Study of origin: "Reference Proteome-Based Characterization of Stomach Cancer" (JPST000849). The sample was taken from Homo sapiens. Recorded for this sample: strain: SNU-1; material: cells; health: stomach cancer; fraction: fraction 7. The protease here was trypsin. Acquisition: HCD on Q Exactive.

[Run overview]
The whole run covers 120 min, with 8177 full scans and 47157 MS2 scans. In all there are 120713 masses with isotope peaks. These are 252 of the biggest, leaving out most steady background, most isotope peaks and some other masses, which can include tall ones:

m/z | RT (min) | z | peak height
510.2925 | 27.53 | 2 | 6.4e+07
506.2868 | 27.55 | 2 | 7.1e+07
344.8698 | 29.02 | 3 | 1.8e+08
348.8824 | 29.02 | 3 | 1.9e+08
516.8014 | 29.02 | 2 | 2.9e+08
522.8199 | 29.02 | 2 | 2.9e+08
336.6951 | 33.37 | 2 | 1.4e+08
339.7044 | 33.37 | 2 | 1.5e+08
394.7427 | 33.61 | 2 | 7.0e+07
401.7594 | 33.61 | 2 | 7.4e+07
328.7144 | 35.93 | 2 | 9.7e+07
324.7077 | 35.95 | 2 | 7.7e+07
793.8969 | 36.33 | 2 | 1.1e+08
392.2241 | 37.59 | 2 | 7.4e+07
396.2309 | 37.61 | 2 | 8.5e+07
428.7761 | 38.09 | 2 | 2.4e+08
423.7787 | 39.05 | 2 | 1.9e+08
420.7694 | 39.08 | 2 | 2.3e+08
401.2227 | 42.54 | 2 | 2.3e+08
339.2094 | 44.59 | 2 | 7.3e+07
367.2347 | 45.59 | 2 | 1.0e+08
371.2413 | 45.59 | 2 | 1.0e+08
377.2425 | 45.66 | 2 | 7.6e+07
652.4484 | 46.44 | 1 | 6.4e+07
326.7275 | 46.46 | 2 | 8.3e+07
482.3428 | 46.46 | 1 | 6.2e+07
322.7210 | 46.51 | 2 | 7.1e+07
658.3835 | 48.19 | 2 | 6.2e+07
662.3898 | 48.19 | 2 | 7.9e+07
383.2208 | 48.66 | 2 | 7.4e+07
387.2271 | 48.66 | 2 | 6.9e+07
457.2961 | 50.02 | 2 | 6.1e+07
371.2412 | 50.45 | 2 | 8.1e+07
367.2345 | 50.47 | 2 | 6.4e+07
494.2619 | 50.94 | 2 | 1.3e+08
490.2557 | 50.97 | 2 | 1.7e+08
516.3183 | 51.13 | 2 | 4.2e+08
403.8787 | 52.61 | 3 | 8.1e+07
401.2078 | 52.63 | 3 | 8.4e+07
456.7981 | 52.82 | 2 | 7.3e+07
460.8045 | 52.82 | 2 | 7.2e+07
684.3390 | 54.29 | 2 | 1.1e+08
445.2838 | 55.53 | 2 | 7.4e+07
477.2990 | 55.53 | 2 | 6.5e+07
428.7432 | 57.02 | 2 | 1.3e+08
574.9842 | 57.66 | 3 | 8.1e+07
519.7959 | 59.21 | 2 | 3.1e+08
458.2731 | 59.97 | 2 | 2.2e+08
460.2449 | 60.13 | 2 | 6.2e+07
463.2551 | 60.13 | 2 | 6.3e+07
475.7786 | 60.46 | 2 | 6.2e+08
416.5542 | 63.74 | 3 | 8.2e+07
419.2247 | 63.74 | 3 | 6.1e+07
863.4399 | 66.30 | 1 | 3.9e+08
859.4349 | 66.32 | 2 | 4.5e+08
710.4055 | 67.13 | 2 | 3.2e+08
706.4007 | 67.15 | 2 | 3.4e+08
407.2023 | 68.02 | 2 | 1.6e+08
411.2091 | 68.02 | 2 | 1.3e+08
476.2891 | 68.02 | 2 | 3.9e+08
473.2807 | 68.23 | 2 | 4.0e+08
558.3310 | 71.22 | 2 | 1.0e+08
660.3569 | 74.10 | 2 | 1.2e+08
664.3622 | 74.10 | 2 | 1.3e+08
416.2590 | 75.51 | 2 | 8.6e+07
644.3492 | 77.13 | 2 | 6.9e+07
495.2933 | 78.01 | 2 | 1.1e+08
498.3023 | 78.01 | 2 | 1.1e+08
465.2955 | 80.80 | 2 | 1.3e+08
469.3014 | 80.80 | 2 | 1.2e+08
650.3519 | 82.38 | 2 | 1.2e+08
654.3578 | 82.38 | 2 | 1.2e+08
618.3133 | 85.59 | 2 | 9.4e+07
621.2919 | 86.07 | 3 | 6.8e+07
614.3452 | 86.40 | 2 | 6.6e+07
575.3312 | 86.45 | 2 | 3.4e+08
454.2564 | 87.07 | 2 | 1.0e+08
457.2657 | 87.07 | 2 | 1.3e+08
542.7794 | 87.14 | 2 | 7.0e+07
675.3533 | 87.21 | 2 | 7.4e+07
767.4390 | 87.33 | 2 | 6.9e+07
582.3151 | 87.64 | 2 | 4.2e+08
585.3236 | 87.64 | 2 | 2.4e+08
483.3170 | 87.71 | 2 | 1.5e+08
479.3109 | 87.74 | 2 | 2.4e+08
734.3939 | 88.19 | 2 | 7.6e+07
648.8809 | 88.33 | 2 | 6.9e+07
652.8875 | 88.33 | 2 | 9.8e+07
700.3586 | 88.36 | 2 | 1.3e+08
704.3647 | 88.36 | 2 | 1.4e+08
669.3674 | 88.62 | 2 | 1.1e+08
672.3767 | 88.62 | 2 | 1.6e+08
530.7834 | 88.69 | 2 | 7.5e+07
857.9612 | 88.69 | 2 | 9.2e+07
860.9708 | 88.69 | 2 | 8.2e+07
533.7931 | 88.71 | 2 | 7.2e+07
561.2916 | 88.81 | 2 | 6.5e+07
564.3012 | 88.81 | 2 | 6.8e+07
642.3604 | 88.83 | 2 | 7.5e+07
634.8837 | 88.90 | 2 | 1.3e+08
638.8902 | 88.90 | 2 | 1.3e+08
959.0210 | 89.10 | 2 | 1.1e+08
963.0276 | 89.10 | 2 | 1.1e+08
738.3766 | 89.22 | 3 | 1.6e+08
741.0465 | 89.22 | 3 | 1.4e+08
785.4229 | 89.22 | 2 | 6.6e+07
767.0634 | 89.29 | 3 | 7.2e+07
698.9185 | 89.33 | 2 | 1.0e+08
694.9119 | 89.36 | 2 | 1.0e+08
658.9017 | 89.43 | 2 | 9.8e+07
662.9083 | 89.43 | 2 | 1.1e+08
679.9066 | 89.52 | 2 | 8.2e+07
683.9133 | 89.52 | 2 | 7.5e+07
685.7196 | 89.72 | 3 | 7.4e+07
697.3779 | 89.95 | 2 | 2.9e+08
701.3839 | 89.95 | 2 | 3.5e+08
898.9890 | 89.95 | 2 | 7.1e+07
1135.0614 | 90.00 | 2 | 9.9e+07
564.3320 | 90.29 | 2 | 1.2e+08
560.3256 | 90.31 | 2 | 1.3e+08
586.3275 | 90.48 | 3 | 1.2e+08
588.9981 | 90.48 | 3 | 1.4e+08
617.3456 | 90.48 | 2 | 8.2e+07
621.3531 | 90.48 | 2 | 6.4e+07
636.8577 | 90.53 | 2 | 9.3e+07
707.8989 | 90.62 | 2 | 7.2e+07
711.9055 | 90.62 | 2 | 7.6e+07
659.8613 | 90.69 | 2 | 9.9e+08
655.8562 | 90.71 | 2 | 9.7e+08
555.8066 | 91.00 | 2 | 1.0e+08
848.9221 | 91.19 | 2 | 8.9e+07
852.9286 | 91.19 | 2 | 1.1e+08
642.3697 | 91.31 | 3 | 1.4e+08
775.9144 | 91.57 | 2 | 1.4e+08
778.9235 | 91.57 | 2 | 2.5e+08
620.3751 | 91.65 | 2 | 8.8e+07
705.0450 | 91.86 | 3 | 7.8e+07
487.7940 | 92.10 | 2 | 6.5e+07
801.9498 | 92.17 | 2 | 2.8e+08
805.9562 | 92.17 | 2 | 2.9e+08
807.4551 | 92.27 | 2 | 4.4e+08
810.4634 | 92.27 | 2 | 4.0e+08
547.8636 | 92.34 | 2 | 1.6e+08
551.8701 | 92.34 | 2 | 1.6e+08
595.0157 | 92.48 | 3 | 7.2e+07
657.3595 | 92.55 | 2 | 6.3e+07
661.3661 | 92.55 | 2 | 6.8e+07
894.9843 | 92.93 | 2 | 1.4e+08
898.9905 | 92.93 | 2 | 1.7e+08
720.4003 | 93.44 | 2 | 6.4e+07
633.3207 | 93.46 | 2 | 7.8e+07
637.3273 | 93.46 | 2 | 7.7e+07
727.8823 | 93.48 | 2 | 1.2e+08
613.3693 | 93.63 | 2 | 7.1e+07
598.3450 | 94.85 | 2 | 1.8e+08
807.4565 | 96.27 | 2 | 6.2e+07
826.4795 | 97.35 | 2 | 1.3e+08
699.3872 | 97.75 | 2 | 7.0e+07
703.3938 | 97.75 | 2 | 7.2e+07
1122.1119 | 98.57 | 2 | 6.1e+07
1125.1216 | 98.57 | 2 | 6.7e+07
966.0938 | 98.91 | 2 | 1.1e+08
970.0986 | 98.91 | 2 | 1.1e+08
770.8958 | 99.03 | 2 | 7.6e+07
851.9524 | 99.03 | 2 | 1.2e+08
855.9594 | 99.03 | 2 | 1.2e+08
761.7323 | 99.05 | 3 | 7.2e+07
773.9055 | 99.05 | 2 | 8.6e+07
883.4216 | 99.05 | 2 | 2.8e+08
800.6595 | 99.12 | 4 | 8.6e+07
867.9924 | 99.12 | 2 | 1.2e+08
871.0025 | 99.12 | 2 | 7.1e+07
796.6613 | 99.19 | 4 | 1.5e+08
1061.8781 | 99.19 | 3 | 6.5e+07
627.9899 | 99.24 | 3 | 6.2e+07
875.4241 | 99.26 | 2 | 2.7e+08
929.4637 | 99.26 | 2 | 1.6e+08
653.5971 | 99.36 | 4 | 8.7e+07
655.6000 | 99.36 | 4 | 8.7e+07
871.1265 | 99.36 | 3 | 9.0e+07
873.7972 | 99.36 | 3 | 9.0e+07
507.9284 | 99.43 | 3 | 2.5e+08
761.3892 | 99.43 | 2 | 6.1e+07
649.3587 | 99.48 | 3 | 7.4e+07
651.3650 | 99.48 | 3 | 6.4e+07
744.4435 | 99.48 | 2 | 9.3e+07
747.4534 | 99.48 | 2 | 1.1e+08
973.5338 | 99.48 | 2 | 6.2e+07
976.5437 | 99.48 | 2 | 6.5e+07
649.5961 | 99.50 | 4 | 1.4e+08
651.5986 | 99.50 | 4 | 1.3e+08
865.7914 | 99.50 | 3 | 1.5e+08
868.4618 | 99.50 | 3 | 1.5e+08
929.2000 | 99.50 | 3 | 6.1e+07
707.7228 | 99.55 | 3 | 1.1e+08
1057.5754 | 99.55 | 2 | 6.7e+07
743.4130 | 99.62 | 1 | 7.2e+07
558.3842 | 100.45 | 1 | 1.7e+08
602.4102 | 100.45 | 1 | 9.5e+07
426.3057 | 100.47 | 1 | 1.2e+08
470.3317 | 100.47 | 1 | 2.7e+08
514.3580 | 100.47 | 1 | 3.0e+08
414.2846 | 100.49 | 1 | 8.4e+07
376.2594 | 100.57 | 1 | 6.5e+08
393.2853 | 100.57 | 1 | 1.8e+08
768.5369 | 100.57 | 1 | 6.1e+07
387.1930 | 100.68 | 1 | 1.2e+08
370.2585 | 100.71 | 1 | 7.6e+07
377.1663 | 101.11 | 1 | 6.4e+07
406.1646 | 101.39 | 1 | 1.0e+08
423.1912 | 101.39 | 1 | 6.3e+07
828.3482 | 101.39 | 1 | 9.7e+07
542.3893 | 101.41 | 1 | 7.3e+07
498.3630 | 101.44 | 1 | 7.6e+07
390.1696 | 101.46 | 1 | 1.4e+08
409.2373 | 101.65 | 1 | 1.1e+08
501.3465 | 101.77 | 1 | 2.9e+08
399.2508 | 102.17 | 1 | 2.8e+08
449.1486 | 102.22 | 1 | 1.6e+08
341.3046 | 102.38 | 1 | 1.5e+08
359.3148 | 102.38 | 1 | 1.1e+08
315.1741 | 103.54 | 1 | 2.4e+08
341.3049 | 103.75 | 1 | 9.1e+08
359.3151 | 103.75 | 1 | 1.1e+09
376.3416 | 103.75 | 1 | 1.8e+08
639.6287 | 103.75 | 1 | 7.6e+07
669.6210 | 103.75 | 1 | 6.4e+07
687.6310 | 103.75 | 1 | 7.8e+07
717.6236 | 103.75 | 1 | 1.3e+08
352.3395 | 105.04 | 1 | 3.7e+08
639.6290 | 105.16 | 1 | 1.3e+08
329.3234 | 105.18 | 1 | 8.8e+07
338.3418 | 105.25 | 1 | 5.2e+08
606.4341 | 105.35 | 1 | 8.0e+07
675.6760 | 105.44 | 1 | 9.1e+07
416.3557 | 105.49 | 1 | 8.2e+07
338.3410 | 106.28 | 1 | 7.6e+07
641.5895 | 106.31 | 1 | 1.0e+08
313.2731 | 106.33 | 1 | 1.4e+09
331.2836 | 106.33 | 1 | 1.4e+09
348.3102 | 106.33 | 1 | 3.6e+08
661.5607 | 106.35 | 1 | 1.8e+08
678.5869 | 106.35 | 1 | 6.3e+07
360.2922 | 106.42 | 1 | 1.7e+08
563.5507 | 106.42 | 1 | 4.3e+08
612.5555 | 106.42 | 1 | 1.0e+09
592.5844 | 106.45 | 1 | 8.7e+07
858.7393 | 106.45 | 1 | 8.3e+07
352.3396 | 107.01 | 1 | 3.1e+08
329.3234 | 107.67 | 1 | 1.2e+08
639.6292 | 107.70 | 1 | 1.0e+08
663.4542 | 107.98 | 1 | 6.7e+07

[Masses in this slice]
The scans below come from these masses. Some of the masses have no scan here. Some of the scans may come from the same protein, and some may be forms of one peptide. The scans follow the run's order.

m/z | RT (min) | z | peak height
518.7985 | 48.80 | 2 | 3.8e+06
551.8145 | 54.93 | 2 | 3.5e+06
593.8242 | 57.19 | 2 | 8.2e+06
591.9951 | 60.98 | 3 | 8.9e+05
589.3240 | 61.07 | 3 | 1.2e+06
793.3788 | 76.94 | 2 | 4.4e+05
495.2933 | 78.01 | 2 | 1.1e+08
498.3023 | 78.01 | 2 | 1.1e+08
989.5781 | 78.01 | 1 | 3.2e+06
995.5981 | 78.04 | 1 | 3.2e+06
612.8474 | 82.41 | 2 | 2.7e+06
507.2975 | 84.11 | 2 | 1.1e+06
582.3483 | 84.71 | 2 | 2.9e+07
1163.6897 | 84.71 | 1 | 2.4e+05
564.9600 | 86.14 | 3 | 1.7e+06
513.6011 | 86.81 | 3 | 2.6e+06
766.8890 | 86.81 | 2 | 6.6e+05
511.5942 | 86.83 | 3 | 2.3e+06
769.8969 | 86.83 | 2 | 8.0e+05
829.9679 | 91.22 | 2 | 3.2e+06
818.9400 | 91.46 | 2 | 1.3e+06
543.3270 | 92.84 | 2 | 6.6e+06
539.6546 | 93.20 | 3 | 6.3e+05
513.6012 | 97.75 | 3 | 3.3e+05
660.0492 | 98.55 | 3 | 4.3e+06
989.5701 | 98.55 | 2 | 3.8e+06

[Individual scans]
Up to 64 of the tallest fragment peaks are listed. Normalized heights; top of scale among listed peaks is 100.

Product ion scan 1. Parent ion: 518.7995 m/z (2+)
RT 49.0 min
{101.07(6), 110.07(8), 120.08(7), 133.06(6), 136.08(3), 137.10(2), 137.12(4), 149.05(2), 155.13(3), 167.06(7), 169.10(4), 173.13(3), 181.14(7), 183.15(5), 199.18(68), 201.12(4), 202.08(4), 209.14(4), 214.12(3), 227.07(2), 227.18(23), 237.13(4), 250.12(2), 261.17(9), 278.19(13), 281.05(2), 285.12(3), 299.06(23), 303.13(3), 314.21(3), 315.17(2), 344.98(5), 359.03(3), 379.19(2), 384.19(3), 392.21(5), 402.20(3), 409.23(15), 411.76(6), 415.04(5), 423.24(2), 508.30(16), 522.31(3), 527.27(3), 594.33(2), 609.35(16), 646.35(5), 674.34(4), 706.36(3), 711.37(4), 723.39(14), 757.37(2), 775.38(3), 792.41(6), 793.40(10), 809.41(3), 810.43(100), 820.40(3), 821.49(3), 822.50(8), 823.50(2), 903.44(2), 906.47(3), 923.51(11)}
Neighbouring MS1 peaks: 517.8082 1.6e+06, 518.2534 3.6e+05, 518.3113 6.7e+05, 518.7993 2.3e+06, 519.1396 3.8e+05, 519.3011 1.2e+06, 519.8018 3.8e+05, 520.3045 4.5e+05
Proposed sequence: LLSNTVMPR(+6)
ID confidence: 99%
Lower-ranked matches: none found
Protein: Catenin alpha-1 (CTNNA1, P35221)
Labelled peaks: 810.43 y7, 199.18 a2, 227.18 b2, 508.30 y4, 609.35 y5, 409.23 y3, 723.39 y6, 278.19 y2, 923.51 y8, 793.40 y7-NH3, 261.17 y2-NH3, 181.14 y1, 792.41 y7-H2O, 392.21 y3-NH3, 201.12 internal-LS, 202.08 internal-SN, 314.21 b3, 402.20 internal-SNTV, 285.12 internal-SNT-H2O, 303.13 internal-SNT, 173.13 internal-LS-CO, 706.36 y6-NH3, 906.47 y8-NH3, 315.17 internal-LSN

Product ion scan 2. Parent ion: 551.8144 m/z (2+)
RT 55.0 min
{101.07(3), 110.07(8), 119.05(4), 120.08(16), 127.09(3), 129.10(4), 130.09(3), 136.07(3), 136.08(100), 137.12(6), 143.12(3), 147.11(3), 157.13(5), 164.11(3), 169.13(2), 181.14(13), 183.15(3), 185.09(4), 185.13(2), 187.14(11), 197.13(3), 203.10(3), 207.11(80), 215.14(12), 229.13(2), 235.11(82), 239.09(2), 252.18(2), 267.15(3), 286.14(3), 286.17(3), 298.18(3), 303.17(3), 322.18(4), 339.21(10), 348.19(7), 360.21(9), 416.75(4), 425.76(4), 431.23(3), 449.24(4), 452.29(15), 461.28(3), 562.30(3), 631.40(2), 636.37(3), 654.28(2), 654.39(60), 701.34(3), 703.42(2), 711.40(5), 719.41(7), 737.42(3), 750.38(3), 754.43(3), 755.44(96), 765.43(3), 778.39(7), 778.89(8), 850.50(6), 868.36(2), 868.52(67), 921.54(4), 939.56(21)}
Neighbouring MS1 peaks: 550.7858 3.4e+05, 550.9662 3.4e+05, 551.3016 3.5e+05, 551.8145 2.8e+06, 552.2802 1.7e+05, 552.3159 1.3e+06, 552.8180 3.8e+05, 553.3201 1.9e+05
Proposed sequence: YALTTTLSAR(+6)
ID confidence: 99%
Lower-ranked matches: none found
Protein: MYG1 exonuclease (MYG1, Q9HB07)
Labelled peaks: 136.08 Imm-Y, 755.44 y7, 235.11 b2, 207.11 a2, 868.52 y8, 654.39 y6, 939.56 y9, 452.29 y4, 181.14 y1, 215.14 internal-LT, 187.14 internal-LT-CO, 339.21 y3, 348.19 b3, 850.50 y8-H2O, 157.13 internal-AL-CO, 322.18 y3-NH3, 921.54 y9-H2O, 185.09 internal-TT-H2O, 449.24 b4, 425.76 y8-H2O²⁺, 461.28 y9-H2O²⁺, 197.13 internal-LT-H2O, 737.42 y7-H2O, 286.17 internal-ALT, 164.11 y1-NH3, 203.10 internal-TT, 636.37 y6-H2O, 431.23 b4-H2O, 252.18 y2, 185.13 internal-AL

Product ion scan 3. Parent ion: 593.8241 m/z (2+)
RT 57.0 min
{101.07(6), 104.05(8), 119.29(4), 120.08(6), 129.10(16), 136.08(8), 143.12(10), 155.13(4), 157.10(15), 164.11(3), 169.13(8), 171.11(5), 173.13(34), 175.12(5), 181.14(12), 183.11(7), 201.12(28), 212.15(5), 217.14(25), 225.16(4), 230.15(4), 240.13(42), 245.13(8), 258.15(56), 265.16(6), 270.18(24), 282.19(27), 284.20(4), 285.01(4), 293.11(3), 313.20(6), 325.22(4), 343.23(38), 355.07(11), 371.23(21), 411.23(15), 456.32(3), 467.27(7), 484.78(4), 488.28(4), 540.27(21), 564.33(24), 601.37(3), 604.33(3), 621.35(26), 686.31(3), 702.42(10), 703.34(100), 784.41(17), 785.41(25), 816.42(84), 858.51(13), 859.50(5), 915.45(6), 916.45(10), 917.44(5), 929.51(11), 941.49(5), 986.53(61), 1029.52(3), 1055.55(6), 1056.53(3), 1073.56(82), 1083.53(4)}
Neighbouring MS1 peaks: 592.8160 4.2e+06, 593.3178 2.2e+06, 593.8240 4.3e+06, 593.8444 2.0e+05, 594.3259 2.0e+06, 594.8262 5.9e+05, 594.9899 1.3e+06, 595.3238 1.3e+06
Proposed sequence: ISGLIYEETR(+6)
ID confidence: 99%
Lower-ranked matches: none found
Protein: Histone H4 (H4C1, P62805)
Labelled peaks: 703.34 y5, 816.42 y6, 1073.56 y9, 986.53 y8, 258.15 b3, 240.13 b3-H2O, 343.23 a4, 173.13 a2, 201.12 b2, 282.19 y2, 371.23 b4, 540.27 y4, 411.23 y3, 181.14 y1, 929.51 y7, 143.12 internal-GL-CO, 136.08 Imm-Y, 183.11 b2-H2O, 1055.55 y9-H2O, 265.16 y2-NH3, 171.11 internal-GL, 230.15 a3, 284.20 internal-GLI, 293.11 internal-YE, 1056.53 y9-NH3, 686.31 y5-NH3, 164.11 y1-NH3

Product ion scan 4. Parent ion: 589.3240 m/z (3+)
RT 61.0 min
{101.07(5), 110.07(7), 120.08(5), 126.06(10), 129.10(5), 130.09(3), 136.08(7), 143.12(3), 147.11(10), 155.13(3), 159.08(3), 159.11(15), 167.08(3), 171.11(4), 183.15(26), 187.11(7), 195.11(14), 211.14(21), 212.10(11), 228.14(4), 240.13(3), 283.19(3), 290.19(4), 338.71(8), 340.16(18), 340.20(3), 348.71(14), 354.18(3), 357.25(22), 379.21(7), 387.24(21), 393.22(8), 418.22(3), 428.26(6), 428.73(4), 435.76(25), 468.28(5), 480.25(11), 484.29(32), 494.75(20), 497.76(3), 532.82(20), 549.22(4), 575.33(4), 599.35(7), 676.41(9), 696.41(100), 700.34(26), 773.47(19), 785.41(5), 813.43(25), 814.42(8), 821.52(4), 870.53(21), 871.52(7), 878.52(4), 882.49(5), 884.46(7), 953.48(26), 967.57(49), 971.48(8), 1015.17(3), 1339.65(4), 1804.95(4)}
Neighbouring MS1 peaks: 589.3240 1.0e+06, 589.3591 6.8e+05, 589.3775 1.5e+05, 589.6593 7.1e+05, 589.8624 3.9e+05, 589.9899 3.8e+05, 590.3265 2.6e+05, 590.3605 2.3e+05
Proposed sequence: AAVHTYGIASVPNQPLK
ID confidence: 99%
Lower-ranked matches: none found
Protein: Probable ATP-dependent RNA helicase DDX20 (DDX20, Q9UHI6)
Labelled peaks: 696.41 y6, 953.48 b10-H2O, 700.34 b7, 813.43 b8, 357.25 y3, 340.16 internal-PNQ, 348.71 y6²⁺, 480.25 b5, 147.11 y1, 971.48 b10, 884.46 b9, 136.08 Imm-Y, 379.21 b4, 110.07 Imm-H, 599.35 y5, 468.28 y4-NH3, 129.10 y1-H2O, 882.49 y8, 101.07 Imm-Q, 130.09 y1-NH3, 340.20 y6-NH3²⁺

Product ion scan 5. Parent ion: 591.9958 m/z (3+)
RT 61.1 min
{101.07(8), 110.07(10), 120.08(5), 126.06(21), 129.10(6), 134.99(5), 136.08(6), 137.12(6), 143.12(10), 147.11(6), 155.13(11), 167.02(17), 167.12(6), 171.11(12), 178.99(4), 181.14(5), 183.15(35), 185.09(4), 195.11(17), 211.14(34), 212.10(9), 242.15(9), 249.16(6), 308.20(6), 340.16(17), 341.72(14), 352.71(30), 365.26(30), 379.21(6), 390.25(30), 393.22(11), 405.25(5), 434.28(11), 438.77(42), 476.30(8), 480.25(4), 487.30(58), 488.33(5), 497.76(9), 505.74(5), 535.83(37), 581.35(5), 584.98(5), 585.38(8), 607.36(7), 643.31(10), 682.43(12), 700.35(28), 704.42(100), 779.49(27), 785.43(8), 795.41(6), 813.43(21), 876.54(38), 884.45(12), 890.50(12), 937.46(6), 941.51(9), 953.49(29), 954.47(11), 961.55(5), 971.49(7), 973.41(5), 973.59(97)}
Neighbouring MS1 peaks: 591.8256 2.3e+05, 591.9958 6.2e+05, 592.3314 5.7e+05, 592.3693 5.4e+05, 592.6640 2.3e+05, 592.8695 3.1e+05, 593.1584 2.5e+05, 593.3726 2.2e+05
Relative to scan 4, this peptide measures about 8.02 Da heavier. Shared peaks include scan 4's b4, b5, b7, b8, b9 and b10. Moved by the same mass, divided by the ion's charge: that scan's y1 to 155.13, y3 to 365.26, y5 to 607.36, y6 to 704.42, y6²⁺ to 352.71.
Proposed sequence: AAVHTYGIASVPNQPLK(+8)
ID confidence: 99%
Lower-ranked matches: none found
Protein: Probable ATP-dependent RNA helicase DDX20 (DDX20, Q9UHI6)
Labelled peaks: 704.42 y6, 365.26 y3, 352.71 y6²⁺, 953.49 b10-H2O, 700.35 b7, 813.43 b8, 340.16 internal-PNQ, 884.45 b9, 890.50 y8, 155.13 y1, 643.31 b6, 110.07 Imm-H, 242.15 b3, 785.43 a8, 476.30 y4-NH3, 101.07 Imm-Q, 607.36 y5, 971.49 b10, 379.21 b4, 136.08 Imm-Y, 795.41 b8-H2O, 137.12 y1-H2O, 961.55 y9, 480.25 b5

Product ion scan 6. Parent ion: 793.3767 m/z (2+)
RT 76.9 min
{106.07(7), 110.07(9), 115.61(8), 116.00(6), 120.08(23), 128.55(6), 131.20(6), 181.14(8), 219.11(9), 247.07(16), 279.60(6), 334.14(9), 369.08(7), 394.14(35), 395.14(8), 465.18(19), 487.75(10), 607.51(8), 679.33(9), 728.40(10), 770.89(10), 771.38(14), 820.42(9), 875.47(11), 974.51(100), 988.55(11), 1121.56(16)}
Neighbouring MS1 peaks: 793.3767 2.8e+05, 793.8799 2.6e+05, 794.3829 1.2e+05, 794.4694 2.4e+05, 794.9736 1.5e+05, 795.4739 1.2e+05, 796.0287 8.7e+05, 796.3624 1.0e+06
Proposed sequence: MDFAFPGSTNSLHR(+6)
ID confidence: 80%
Lower-ranked matches: none found
Protein: Integrin beta-4 (ITGB4, P16144), if the peptide is right
Labelled peaks: 974.51 y9, 394.14 b3, 120.08 Imm-F, 465.18 b4, 247.07 b2, 1121.56 y10, 487.75 y9²⁺, 334.14 internal-DFA, 110.07 Imm-H, 820.42 y7, 219.11 internal-FA, 181.14 y1

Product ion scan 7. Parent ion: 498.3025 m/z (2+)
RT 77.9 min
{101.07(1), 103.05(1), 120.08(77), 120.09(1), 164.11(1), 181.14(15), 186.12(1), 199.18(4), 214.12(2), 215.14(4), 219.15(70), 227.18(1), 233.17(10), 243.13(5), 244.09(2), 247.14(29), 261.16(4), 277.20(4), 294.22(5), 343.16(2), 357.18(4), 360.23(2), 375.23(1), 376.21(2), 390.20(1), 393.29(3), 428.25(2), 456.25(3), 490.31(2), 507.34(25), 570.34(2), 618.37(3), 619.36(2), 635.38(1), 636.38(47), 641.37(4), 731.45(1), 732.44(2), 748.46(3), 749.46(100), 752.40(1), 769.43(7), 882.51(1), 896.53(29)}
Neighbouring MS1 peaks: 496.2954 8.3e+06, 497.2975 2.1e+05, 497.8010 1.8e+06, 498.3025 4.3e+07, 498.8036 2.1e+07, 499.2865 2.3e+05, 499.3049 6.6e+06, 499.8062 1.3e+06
Proposed sequence: VFLENVIR(+6)
ID confidence: 99%
Lower-ranked matches: none found
Protein: Histone H4 (H4C1, P62805)
Labelled peaks: 749.46 y6, 120.08 Imm-F, 219.15 a2, 636.38 y5, 247.14 b2, 896.53 y7, 507.34 y4, 181.14 y1, 233.17 internal-FL-CO, 294.22 y2, 243.13 internal-LE, 357.18 internal-LEN, 261.16 internal-FL, 277.20 y2-NH3, 215.14 internal-LE-CO, 456.25 internal-LENV, 618.37 y5-H2O, 393.29 y3, 732.44 y6-NH3, 490.31 y4-NH3, 619.36 y5-NH3, 343.16 internal-ENV, 244.09 internal-EN, 360.23 b3, 214.12 internal-NV, 186.12 internal-NV-CO, 164.11 y1-NH3, 375.23 y6²⁺, 390.20 internal-FLE, 731.45 y6-H2O

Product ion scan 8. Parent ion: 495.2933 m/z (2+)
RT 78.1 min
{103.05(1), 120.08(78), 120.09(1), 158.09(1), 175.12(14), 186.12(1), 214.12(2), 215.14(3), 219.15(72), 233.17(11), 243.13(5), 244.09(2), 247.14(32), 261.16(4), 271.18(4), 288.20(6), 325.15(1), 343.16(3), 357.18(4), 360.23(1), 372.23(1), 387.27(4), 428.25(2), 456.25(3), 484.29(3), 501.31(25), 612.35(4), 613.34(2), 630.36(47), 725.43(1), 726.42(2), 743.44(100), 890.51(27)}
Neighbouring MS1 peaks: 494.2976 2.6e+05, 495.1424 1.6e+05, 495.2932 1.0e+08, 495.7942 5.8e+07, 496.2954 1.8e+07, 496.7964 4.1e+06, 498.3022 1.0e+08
Against scan 7, the neutral mass is about 6.02 Da lighter. Shared peaks include that scan's b2 and b3. Shifted by that mass: scan 7's y1 to 175.12, y2 to 288.20, y3 to 387.27, y4 to 501.31, y5 to 630.36.
Proposed sequence: VFLENVIR
ID confidence: 99%
Lower-ranked matches: none found
Protein: Histone H4 (H4C1, P62805)
Labelled peaks: 743.44 y6, 120.08 Imm-F, 219.15 a2, 630.36 y5, 247.14 b2, 890.51 y7, 501.31 y4, 175.12 y1, 233.17 internal-FL-CO, 288.20 y2, 243.13 internal-LE, 357.18 internal-LEN, 612.35 y5-H2O, 387.27 y3, 271.18 y2-NH3, 261.16 internal-FL, 456.25 internal-LENV, 215.14 internal-LE-CO, 343.16 internal-ENV, 484.29 y4-NH3, 726.42 y6-NH3, 214.12 internal-NV, 244.09 internal-EN, 360.23 b3, 186.12 internal-NV-CO, 725.43 y6-H2O, 158.09 y1-NH3, 325.15 internal-ENV-H2O, 372.23 y6²⁺

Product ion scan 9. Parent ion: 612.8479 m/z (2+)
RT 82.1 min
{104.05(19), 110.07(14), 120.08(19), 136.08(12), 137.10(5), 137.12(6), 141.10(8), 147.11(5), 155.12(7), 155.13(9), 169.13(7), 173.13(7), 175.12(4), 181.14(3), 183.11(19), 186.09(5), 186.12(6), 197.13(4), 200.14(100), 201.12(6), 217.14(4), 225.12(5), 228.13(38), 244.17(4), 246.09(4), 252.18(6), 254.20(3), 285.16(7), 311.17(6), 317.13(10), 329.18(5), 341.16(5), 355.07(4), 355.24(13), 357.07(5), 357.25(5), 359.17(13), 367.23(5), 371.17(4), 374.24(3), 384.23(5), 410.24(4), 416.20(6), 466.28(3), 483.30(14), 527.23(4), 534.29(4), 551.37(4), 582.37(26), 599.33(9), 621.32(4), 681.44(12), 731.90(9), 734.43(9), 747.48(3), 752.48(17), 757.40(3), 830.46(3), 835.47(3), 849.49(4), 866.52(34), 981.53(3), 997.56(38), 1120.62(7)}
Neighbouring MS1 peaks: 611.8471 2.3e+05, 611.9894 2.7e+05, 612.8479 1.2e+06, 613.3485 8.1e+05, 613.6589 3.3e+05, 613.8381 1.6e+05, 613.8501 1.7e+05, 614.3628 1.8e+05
Proposed sequence: NLMNAVVQTVK(+8)
ID confidence: 99%
Lower-ranked matches: none found
Protein: Catenin alpha-1 (CTNNA1, P35221) (or a close relative)
Labelled peaks: 200.14 a2, 228.13 b2, 997.56 y9, 866.52 y8, 582.37 y5, 104.05 Imm-M, 183.11 internal-TV-H2O, 752.48 y7, 483.30 y4, 359.17 b3, 355.24 y3, 681.44 y6, 317.13 internal-MNA, 155.13 y1, 285.16 internal-NAV, 173.13 internal-TV-CO, 137.12 y1-H2O, 201.12 internal-TV, 311.17 internal-VQT-H2O, 416.20 internal-MNAV, 341.16 b3-H2O, 329.18 internal-VQT, 186.09 internal-NA, 246.09 internal-MN, 849.49 y8-NH3, 527.23 b5-NH3, 466.28 y4-NH3, 254.20 y2

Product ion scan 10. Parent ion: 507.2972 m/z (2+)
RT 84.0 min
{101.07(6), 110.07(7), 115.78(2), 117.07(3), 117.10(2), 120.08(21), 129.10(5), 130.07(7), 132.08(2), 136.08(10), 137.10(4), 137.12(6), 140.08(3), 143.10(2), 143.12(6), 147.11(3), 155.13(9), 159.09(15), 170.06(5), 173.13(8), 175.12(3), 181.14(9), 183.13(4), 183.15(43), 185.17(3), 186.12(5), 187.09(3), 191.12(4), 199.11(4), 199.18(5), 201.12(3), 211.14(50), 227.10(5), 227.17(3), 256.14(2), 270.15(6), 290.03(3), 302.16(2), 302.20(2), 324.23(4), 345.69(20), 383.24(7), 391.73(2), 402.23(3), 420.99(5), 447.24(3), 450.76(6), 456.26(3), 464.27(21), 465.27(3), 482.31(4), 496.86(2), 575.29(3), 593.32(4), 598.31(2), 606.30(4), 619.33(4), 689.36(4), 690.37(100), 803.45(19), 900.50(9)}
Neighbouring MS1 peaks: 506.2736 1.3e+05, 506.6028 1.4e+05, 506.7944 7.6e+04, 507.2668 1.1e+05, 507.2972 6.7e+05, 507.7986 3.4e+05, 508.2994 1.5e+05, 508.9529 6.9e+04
Proposed sequence: LPLPEPWR(+6)
ID confidence: 99%
Lower-ranked matches: none found
Protein: MYG1 exonuclease (MYG1, Q9HB07)
Labelled peaks: 690.37 y5, 211.14 b2, 183.15 a2, 464.27 y3, 345.69 y5²⁺, 803.45 y6, 159.09 Imm-W, 900.50 y7, 181.14 y1, 450.76 y7²⁺, 227.10 internal-PE, 199.11 internal-PE-CO, 593.32 y4, 324.23 b3, 402.23 y6²⁺, 447.24 y3-NH3

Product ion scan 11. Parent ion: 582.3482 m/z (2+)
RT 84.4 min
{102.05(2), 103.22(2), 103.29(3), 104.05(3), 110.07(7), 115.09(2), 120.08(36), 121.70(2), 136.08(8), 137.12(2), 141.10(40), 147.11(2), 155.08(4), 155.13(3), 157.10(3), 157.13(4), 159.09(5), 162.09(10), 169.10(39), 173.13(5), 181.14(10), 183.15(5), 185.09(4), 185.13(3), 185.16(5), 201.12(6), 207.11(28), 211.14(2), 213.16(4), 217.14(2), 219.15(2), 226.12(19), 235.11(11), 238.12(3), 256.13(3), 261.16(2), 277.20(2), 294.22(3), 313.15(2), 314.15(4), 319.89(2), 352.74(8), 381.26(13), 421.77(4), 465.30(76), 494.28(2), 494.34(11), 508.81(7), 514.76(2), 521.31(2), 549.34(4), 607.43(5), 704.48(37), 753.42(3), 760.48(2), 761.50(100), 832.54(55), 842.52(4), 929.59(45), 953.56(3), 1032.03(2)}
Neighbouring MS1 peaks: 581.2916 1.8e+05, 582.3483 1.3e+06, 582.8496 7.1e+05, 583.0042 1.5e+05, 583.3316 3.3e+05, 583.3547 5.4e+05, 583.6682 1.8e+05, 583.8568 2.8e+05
Proposed sequence: FSPAGPILSIR(+6)
ID confidence: 99%
Lower-ranked matches: none found
Protein: Polyadenylate-binding protein 1 (PABPC1, P11940) (or a close relative)
Labelled peaks: 761.50 y7, 465.30 y9²⁺, 832.54 y8, 929.59 y9, 141.10 internal-PA-CO, 169.10 internal-PA, 704.48 y6, 120.08 Imm-F, 207.11 a2, 226.12 internal-PAG, 381.26 y3, 494.34 y4, 235.11 b2, 181.14 y1, 352.74 y6²⁺, 508.81 y10²⁺, 201.12 internal-LS, 173.13 internal-LS-CO, 183.15 internal-PI-CO, 607.43 y5, 185.09 internal-SP, 155.08 internal-GP, 549.34 internal-PAGPIL, 314.15 b3-H2O, 238.12 internal-SPA-H2O, 256.13 internal-SPA, 157.10 internal-SP-CO, 294.22 y2, 277.20 y2-NH3, 211.14 internal-PI, 313.15 internal-SPAG

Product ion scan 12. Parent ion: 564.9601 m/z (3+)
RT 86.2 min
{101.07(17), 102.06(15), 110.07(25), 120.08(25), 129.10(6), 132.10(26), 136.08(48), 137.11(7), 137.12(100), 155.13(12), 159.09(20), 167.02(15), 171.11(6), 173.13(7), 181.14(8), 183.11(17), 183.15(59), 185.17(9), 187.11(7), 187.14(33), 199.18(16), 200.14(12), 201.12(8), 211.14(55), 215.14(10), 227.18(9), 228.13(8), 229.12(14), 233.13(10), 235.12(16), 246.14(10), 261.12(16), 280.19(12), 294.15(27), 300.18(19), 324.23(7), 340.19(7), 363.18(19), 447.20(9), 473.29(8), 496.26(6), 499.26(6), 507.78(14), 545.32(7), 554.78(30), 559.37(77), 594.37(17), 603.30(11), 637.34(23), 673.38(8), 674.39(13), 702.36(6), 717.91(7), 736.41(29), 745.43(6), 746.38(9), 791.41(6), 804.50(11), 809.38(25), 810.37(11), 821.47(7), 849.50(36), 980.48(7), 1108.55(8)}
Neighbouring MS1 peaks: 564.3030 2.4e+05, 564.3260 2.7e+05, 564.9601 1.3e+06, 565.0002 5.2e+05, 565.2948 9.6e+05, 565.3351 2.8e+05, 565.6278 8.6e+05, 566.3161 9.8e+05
Proposed sequence: K(+8)YPYWPHQPIENL
ID confidence: 95%
Lower-ranked matches: none found
Protein: ATP synthase peripheral stalk subunit d, mitochondrial (ATP5PD, O75947)
Labelled peaks: 136.08 Imm-Y, 554.78 b8²⁺, 132.10 y1, 110.07 Imm-H, 159.09 Imm-W, 300.18 b2, 101.07 Imm-Q, 102.06 Imm-E, 229.12 y2-NH3, 603.30 b9²⁺, 246.14 y2, 746.38 b5, 228.13 y2-H2O, 1108.55 b8

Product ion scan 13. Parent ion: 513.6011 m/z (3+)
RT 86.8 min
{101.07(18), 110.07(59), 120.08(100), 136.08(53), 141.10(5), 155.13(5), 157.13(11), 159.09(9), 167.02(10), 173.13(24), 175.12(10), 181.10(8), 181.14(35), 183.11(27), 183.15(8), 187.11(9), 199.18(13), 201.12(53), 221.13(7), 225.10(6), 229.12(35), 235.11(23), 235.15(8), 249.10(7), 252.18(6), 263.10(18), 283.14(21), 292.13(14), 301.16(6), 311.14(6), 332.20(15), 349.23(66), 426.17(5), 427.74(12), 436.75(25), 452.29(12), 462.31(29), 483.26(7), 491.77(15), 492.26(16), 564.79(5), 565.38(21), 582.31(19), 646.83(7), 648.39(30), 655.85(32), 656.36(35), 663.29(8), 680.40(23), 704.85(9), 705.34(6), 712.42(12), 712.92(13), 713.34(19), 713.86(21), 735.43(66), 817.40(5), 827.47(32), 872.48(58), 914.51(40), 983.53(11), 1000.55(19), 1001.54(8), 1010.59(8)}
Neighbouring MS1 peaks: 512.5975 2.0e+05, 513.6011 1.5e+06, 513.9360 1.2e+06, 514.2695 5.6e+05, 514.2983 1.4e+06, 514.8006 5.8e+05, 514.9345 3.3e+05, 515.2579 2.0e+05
Proposed sequence: LDFYQHSWLPAR(+6)
ID confidence: 99%
Lower-ranked matches: none found
Protein: MYG1 exonuclease (MYG1, Q9HB07)
Labelled peaks: 120.08 Imm-F, 349.23 y3, 735.43 y6, 110.07 Imm-H, 872.48 y7, 136.08 Imm-Y, 201.12 a2, 181.14 y1, 229.12 b2, 648.39 y5, 462.31 y4, 436.75 y7²⁺, 235.11 internal-DF-CO, 283.14 internal-FY-CO, 582.31 y9²⁺, 1000.55 y8, 101.07 Imm-Q, 263.10 internal-DF, 492.26 y8-NH3²⁺, 332.20 y3-NH3, 491.77 y8-H2O²⁺, 292.13 internal-YQ, 427.74 y7-H2O²⁺, 175.12 y3²⁺, 704.85 y11-NH3²⁺, 159.09 Imm-W, 646.83 y10-H2O²⁺, 252.18 y2, 225.10 internal-HS, 311.14 internal-FY, 426.17 internal-DFY

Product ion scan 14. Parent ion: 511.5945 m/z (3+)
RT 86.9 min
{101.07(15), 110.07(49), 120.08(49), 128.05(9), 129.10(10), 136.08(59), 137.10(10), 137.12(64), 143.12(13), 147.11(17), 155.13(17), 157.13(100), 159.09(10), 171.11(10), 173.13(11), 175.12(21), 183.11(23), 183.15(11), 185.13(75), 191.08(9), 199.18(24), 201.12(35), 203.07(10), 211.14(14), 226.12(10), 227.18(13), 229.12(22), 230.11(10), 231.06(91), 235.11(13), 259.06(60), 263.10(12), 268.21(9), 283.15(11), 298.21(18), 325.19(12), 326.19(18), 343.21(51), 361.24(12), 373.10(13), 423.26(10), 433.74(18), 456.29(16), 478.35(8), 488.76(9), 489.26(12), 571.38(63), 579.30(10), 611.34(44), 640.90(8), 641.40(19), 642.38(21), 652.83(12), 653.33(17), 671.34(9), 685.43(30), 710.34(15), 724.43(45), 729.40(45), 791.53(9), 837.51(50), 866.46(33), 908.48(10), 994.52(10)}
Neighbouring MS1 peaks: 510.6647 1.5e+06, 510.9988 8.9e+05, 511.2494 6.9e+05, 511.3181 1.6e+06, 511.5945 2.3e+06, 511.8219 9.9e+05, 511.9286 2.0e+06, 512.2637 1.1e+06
Against scan 13, this peptide measures about 6.02 Da lighter. The peaks in common include that scan's b2. Shifted by that mass: that scan's y1 to 175.12, y3 to 343.21, y4 to 456.29, y5 to 642.38, y6 to 729.40.
Proposed sequence: LDFYQHSWLPAR
ID confidence: 99%
Lower-ranked matches: none found
Protein: MYG1 exonuclease (MYG1, Q9HB07)
Labelled peaks: 136.08 Imm-Y, 343.21 y3, 120.08 Imm-F, 110.07 Imm-H, 729.40 y6, 201.12 a2, 866.46 y7, 229.12 b2, 175.12 y1, 642.38 y5, 433.74 y7²⁺, 653.33 y10²⁺ 13C, 456.29 y4, 101.07 Imm-Q, 710.34 y11²⁺, 652.83 y10²⁺, 994.52 y8, 159.09 Imm-W, 579.30 y9²⁺, 488.76 y8-H2O²⁺

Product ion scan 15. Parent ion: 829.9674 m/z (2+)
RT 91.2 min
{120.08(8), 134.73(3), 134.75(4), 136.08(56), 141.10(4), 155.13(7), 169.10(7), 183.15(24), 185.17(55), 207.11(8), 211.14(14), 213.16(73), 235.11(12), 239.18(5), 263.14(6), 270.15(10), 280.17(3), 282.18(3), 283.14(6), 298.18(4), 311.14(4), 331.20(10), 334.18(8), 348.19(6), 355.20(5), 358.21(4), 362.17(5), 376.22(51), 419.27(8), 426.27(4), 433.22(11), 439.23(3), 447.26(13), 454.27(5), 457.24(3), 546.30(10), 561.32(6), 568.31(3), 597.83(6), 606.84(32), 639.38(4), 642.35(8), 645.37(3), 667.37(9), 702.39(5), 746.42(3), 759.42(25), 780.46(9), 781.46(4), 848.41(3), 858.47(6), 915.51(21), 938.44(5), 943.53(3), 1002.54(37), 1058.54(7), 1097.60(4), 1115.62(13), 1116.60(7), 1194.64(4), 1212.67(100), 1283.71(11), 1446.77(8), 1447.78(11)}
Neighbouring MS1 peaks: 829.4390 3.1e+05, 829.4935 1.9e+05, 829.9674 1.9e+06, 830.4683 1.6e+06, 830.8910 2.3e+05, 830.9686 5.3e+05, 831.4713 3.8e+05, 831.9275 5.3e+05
Proposed sequence: LVYAPLSGVGGVLYDK(+8)
ID confidence: 99%
Lower-ranked matches: none found
Protein: Ribosome biogenesis protein BMS1 homolog (BMS1, Q14692)
Labelled peaks: 1212.67 y12, 213.16 b2, 136.08 Imm-Y, 185.17 a2, 376.22 b3, 1002.54 y10, 606.84 y12²⁺, 759.42 y7, 183.15 internal-PL-CO, 915.51 y9, 211.14 internal-PL, 447.26 b4, 1115.62 y11, 235.11 internal-YA, 433.22 y3, 1283.71 y13, 1447.78 y14 13C, 546.30 y4, 270.15 y2, 1446.77 y14, 334.18 internal-VYA, 207.11 internal-YA-CO, 642.35 y13²⁺, 419.27 a4, 155.13 y1, 169.10 internal-AP, 597.83 y12-H2O²⁺, 858.47 y8, 263.14 internal-VY, 355.20 internal-PLSG, 702.39 y6, 454.27 internal-PLSGV, 298.18 internal-PLS, 1097.60 y11-H2O, 141.10 internal-AP-CO, 358.21 b3-H2O, 282.18 internal-APL, 280.17 internal-PLS-H2O, 645.37 y5

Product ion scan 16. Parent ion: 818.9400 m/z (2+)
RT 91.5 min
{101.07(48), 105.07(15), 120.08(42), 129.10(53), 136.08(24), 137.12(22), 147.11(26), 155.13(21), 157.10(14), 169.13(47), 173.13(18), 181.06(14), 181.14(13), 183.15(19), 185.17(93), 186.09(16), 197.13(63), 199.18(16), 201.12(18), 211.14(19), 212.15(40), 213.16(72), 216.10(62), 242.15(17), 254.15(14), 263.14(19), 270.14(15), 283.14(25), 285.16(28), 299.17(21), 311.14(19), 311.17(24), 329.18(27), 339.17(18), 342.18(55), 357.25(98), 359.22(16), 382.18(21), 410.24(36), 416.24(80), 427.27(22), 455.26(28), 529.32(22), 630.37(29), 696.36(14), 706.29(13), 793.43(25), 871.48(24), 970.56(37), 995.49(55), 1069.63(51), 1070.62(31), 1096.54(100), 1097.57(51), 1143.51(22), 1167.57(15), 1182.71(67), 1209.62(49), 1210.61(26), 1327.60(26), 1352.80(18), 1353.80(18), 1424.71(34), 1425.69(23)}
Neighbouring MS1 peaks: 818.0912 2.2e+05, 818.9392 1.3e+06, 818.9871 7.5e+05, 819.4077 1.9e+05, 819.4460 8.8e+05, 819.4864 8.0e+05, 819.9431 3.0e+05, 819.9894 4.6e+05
Proposed sequence: VLSQLTSDYTIGFGK(+8)
ID confidence: 99%
Lower-ranked matches: none found
Protein: Integrin beta-4 (ITGB4, P16144)
Labelled peaks: 1096.54 y10, 185.17 a2, 416.24 y4, 213.16 b2, 995.49 y9, 1209.62 y11, 101.07 Imm-Q, 120.08 Imm-F, 212.15 y2, 410.24 b4-H2O, 1424.71 y13, 630.37 y6, 329.18 internal-LSQ, 793.43 y7, 136.08 Imm-Y, 311.17 internal-LSQ-H2O, 529.32 y5, 137.12 y1-H2O, 155.13 y1, 359.22 y3

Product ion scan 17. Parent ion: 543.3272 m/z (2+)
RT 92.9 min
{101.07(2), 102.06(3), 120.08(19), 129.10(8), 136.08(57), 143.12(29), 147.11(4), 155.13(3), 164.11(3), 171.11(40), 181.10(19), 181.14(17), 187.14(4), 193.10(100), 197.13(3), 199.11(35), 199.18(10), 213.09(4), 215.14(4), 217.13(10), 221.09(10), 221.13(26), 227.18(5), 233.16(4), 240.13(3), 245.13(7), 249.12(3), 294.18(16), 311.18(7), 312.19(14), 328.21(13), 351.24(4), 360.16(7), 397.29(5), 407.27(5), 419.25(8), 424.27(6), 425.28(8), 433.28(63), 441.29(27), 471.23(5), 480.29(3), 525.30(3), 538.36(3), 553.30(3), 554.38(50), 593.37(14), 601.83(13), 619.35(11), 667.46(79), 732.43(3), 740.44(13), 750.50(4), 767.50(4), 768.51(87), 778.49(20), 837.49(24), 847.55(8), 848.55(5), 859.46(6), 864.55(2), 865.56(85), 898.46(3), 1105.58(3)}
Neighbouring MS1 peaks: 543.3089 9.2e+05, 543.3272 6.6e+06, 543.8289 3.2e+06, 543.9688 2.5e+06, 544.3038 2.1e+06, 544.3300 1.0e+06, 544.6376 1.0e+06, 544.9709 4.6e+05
Proposed sequence: GYPTLLLFR(+6)
ID confidence: 99%
Lower-ranked matches: none found
Protein: Thioredoxin domain-containing protein 5 (TXNDC5, Q8NBS9)
Labelled peaks: 193.10 a2, 768.51 y6, 865.56 y7, 667.46 y5, 433.28 y7²⁺, 136.08 Imm-Y, 554.38 y4, 171.11 internal-PT-CO, 199.11 internal-PT, 441.29 y3, 120.08 Imm-F, 181.10 internal-PT-H2O, 181.14 y1, 294.18 internal-PTL-H2O, 312.19 internal-PTL, 328.21 y2, 740.44 b7-H2O, 221.09 b2, 199.18 internal-LL-CO, 847.55 y7-H2O, 425.28 internal-PTLL, 311.18 y2-NH3, 424.27 y3-NH3, 227.18 internal-LL, 215.14 internal-TL, 750.50 y6-H2O, 187.14 internal-TL-CO, 197.13 internal-TL-H2O, 164.11 y1-NH3, 538.36 internal-PTLLL

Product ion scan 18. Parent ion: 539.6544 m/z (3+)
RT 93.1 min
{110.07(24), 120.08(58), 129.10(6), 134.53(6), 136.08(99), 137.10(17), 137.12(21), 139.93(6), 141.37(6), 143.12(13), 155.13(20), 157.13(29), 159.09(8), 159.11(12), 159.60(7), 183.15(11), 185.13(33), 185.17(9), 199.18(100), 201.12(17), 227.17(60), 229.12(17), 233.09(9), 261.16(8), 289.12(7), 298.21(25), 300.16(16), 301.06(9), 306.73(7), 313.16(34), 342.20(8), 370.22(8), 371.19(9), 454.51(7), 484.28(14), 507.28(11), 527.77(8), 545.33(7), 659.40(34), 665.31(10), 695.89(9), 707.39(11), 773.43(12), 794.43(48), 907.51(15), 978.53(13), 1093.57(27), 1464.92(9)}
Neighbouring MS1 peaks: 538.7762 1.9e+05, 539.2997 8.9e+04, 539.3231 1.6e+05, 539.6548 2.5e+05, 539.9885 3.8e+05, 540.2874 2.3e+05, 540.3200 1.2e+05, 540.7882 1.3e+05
Proposed sequence: ILALLDALSTVHSQK(+8)
ID confidence: 99%
Lower-ranked matches: none found
Protein: Ribosome biogenesis protein BMS1 homolog (BMS1, Q14692)
Labelled peaks: 199.18 a2, 227.17 b2, 794.43 y7, 1093.57 y10, 298.21 b3, 110.07 Imm-H, 137.12 y1-H2O, 155.13 y1, 300.16 internal-LDA, 907.51 y8, 978.53 y9, 507.28 y4, 707.39 y6, 695.89 y13²⁺, 342.20 internal-LLD, 370.22 y3

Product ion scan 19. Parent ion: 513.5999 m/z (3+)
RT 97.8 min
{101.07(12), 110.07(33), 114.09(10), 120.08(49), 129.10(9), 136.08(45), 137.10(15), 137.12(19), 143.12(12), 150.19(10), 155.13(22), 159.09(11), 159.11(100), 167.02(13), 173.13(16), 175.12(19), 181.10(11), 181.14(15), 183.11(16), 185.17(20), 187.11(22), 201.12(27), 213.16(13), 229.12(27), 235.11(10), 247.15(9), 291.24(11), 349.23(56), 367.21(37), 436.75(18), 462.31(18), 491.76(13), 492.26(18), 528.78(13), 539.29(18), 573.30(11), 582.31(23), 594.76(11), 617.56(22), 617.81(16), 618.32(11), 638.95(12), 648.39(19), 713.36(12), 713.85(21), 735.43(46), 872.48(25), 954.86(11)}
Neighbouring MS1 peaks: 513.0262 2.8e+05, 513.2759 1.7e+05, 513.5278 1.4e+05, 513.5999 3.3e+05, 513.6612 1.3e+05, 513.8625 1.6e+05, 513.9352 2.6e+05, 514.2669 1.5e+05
The same precursor as scan 13, but 11 min later. Recurring here: scan 13's y3, y3²⁺, y4, y5, y6, y7, y7²⁺ and y9²⁺.
Proposed sequence: LDFYQHSWLPAR(+6)
ID confidence: 99%
Lower-ranked matches: none found
Protein: MYG1 exonuclease (MYG1, Q9HB07)
Labelled peaks: 349.23 y3, 120.08 Imm-F, 735.43 y6, 136.08 Imm-Y, 110.07 Imm-H, 201.12 a2, 229.12 b2, 872.48 y7, 582.31 y9²⁺, 648.39 y5, 175.12 y3²⁺, 492.26 y8-NH3²⁺, 462.31 y4, 436.75 y7²⁺, 181.14 y1, 491.76 y8-H2O²⁺, 713.36 y11²⁺, 101.07 Imm-Q, 159.09 Imm-W, 573.30 y9-H2O²⁺

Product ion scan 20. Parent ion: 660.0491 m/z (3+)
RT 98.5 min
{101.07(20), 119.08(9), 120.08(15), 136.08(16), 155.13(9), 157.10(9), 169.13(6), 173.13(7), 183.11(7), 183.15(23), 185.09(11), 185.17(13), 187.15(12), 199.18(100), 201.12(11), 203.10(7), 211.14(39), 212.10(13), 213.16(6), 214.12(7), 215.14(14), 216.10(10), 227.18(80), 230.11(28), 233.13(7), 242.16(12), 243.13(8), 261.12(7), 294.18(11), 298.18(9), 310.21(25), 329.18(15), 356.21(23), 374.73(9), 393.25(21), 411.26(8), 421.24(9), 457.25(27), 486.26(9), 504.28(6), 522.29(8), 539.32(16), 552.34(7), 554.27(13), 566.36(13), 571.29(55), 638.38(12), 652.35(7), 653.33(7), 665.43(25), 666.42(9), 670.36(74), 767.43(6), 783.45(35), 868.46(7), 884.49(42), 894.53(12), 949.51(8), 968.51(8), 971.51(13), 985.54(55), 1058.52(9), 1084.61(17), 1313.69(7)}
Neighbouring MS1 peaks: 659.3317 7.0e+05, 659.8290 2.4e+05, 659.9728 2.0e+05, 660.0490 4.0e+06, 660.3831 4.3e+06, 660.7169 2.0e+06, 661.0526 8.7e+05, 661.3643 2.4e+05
Proposed sequence: LLEPLVTQVTTLVNTNSK(+8)
ID confidence: 99%
Lower-ranked matches: none found
Protein: Catenin alpha-1 (CTNNA1, P35221)
Labelled peaks: 199.18 a2, 227.18 b2, 670.36 y6, 985.54 y9, 571.29 y5, 884.49 y8, 211.14 internal-PL, 783.45 y7, 230.11 internal-TQ, 457.25 y4, 310.21 internal-PLV, 665.43 b6, 183.15 internal-PL-CO, 101.07 Imm-Q, 1084.61 y10, 539.32 internal-PLVTQ, 329.18 internal-VTQ, 215.14 internal-TL, 566.36 b5, 185.17 internal-LV-CO, 212.10 internal-TQ-H2O, 554.27 y5-NH3, 242.16 y2, 894.53 b8, 187.15 internal-TL-CO, 201.12 internal-VT, 185.09 internal-TT-H2O, 216.10 internal-NT, 155.13 y1, 968.51 y9-NH3, 243.13 internal-LE, 411.26 internal-PLVT, 173.13 internal-VT-CO, 653.33 y6-NH3, 183.11 internal-VT-H2O, 652.35 y6-H2O, 203.10 internal-TT, 214.12 internal-VN, 213.16 internal-LV

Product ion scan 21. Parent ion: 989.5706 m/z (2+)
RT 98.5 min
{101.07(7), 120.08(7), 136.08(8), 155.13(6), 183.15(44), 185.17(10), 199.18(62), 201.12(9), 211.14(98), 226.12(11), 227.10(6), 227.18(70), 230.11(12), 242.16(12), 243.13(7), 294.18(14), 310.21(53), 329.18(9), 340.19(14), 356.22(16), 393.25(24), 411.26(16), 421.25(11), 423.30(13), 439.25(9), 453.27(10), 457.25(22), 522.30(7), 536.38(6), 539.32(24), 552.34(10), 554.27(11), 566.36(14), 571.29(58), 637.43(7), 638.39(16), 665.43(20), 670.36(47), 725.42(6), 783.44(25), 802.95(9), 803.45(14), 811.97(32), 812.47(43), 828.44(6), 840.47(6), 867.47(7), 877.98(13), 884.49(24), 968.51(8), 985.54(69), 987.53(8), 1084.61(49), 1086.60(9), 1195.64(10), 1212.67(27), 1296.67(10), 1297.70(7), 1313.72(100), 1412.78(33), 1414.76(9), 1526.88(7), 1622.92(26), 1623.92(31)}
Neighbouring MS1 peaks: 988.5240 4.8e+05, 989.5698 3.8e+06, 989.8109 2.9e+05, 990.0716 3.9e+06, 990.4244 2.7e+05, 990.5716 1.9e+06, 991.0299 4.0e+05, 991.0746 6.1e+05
The same neutral mass as scan 20, in a different charge state and at about the same time. The peaks in common include that scan's y2, y4, y5, y6, y7, y8, y9 and y10.
Proposed sequence: LLEPLVTQVTTLVNTNSK(+8)
ID confidence: 99%
Lower-ranked matches: none found
Protein: Catenin alpha-1 (CTNNA1, P35221)
Labelled peaks: 1313.72 y12, 211.14 internal-PL, 227.18 b2, 985.54 y9, 199.18 a2, 571.29 y5, 310.21 internal-PLV, 1084.61 y10, 670.36 y6, 183.15 internal-PL-CO, 812.47 y15²⁺ 13C, 1412.78 y13, 811.97 y15²⁺, 1623.92 b15 13C, 1212.67 y11, 1622.92 b15, 783.44 y7, 884.49 y8, 539.32 internal-PLVTQ, 457.25 y4, 665.43 b6, 356.22 b3, 638.39 internal-PLVTQV, 411.26 internal-PLVT, 566.36 b5, 803.45 y15-NH3²⁺, 340.19 internal-LEP, 242.16 y2, 230.11 internal-TQ, 554.27 y5-NH3, 453.27 b4, 1296.67 y12-NH3, 1195.64 y11-NH3, 201.12 internal-VT, 802.95 y15-H2O²⁺, 439.25 internal-EPLV, 329.18 internal-VTQ, 968.51 y9-NH3, 101.07 Imm-Q, 243.13 internal-LE, 637.43 a6, 867.47 y8-NH3, 227.10 internal-EP, 155.13 y1

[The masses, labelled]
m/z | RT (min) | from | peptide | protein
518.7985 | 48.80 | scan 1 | LLSNTVMPR(+6) | CTNNA1
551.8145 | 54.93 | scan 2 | YALTTTLSAR(+6) | MYG1
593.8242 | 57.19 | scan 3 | ISGLIYEETR(+6) | H4C1
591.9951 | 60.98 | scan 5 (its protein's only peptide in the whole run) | AAVHTYGIASVPNQPLK(+8) | DDX20 (rests on one peptide)
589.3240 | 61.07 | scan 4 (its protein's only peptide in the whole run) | AAVHTYGIASVPNQPLK | DDX20 (rests on one peptide)
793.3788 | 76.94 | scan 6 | MDFAFPGSTNSLHR(+6) (uncertain) | ITGB4, if the peptide is right
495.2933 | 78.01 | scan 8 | VFLENVIR | H4C1
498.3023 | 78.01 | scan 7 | VFLENVIR(+6) | H4C1
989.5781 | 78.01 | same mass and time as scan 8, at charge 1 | VFLENVIR | H4C1
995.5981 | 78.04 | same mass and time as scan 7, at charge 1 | VFLENVIR(+6) | H4C1
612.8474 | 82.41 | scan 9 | NLMNAVVQTVK(+8) | CTNNA1 (or a close relative)
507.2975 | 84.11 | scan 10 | LPLPEPWR(+6) | MYG1
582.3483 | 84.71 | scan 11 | FSPAGPILSIR(+6) | PABPC1 (or a close relative)
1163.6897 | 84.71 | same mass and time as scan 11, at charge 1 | FSPAGPILSIR(+6) | PABPC1 (or a close relative)
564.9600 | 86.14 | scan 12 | K(+8)YPYWPHQPIENL | ATP5PD
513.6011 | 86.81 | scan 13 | LDFYQHSWLPAR(+6) | MYG1
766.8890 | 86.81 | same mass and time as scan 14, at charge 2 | LDFYQHSWLPAR | MYG1
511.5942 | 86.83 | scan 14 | LDFYQHSWLPAR | MYG1
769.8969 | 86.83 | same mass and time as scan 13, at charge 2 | LDFYQHSWLPAR(+6) | MYG1
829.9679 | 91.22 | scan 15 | LVYAPLSGVGGVLYDK(+8) | BMS1
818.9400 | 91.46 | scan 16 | VLSQLTSDYTIGFGK(+8) | ITGB4
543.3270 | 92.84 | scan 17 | GYPTLLLFR(+6) | TXNDC5
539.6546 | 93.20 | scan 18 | ILALLDALSTVHSQK(+8) | BMS1
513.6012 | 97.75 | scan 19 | LDFYQHSWLPAR(+6) | MYG1
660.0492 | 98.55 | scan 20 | LLEPLVTQVTTLVNTNSK(+8) | CTNNA1
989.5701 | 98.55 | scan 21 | LLEPLVTQVTTLVNTNSK(+8) | CTNNA1

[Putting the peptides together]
- Scans 1, 9, 20 and 21: 3 peptides of Catenin alpha-1 (CTNNA1, P35221). These scans cover residues 28-45, 578-586 and 824-834 of its 906 residues. 1 of the peptides could also come from a close relative.
- Scans 2, 10, 13, 14 and 19: 3 peptides of MYG1 exonuclease (MYG1, Q9HB07). These scans cover residues 189-198, 232-243 and 317-324 of its 376 residues.
- Scans 3, 7 and 8: 2 peptides of Histone H4 (H4C1, P62805). These scans cover residues 47-56 and 61-68 of its 103 residues.
- Scans 15 and 18: 2 peptides of Ribosome biogenesis protein BMS1 homolog (BMS1, Q14692). These scans cover residues 334-349 and 1207-1221 of its 1282 residues.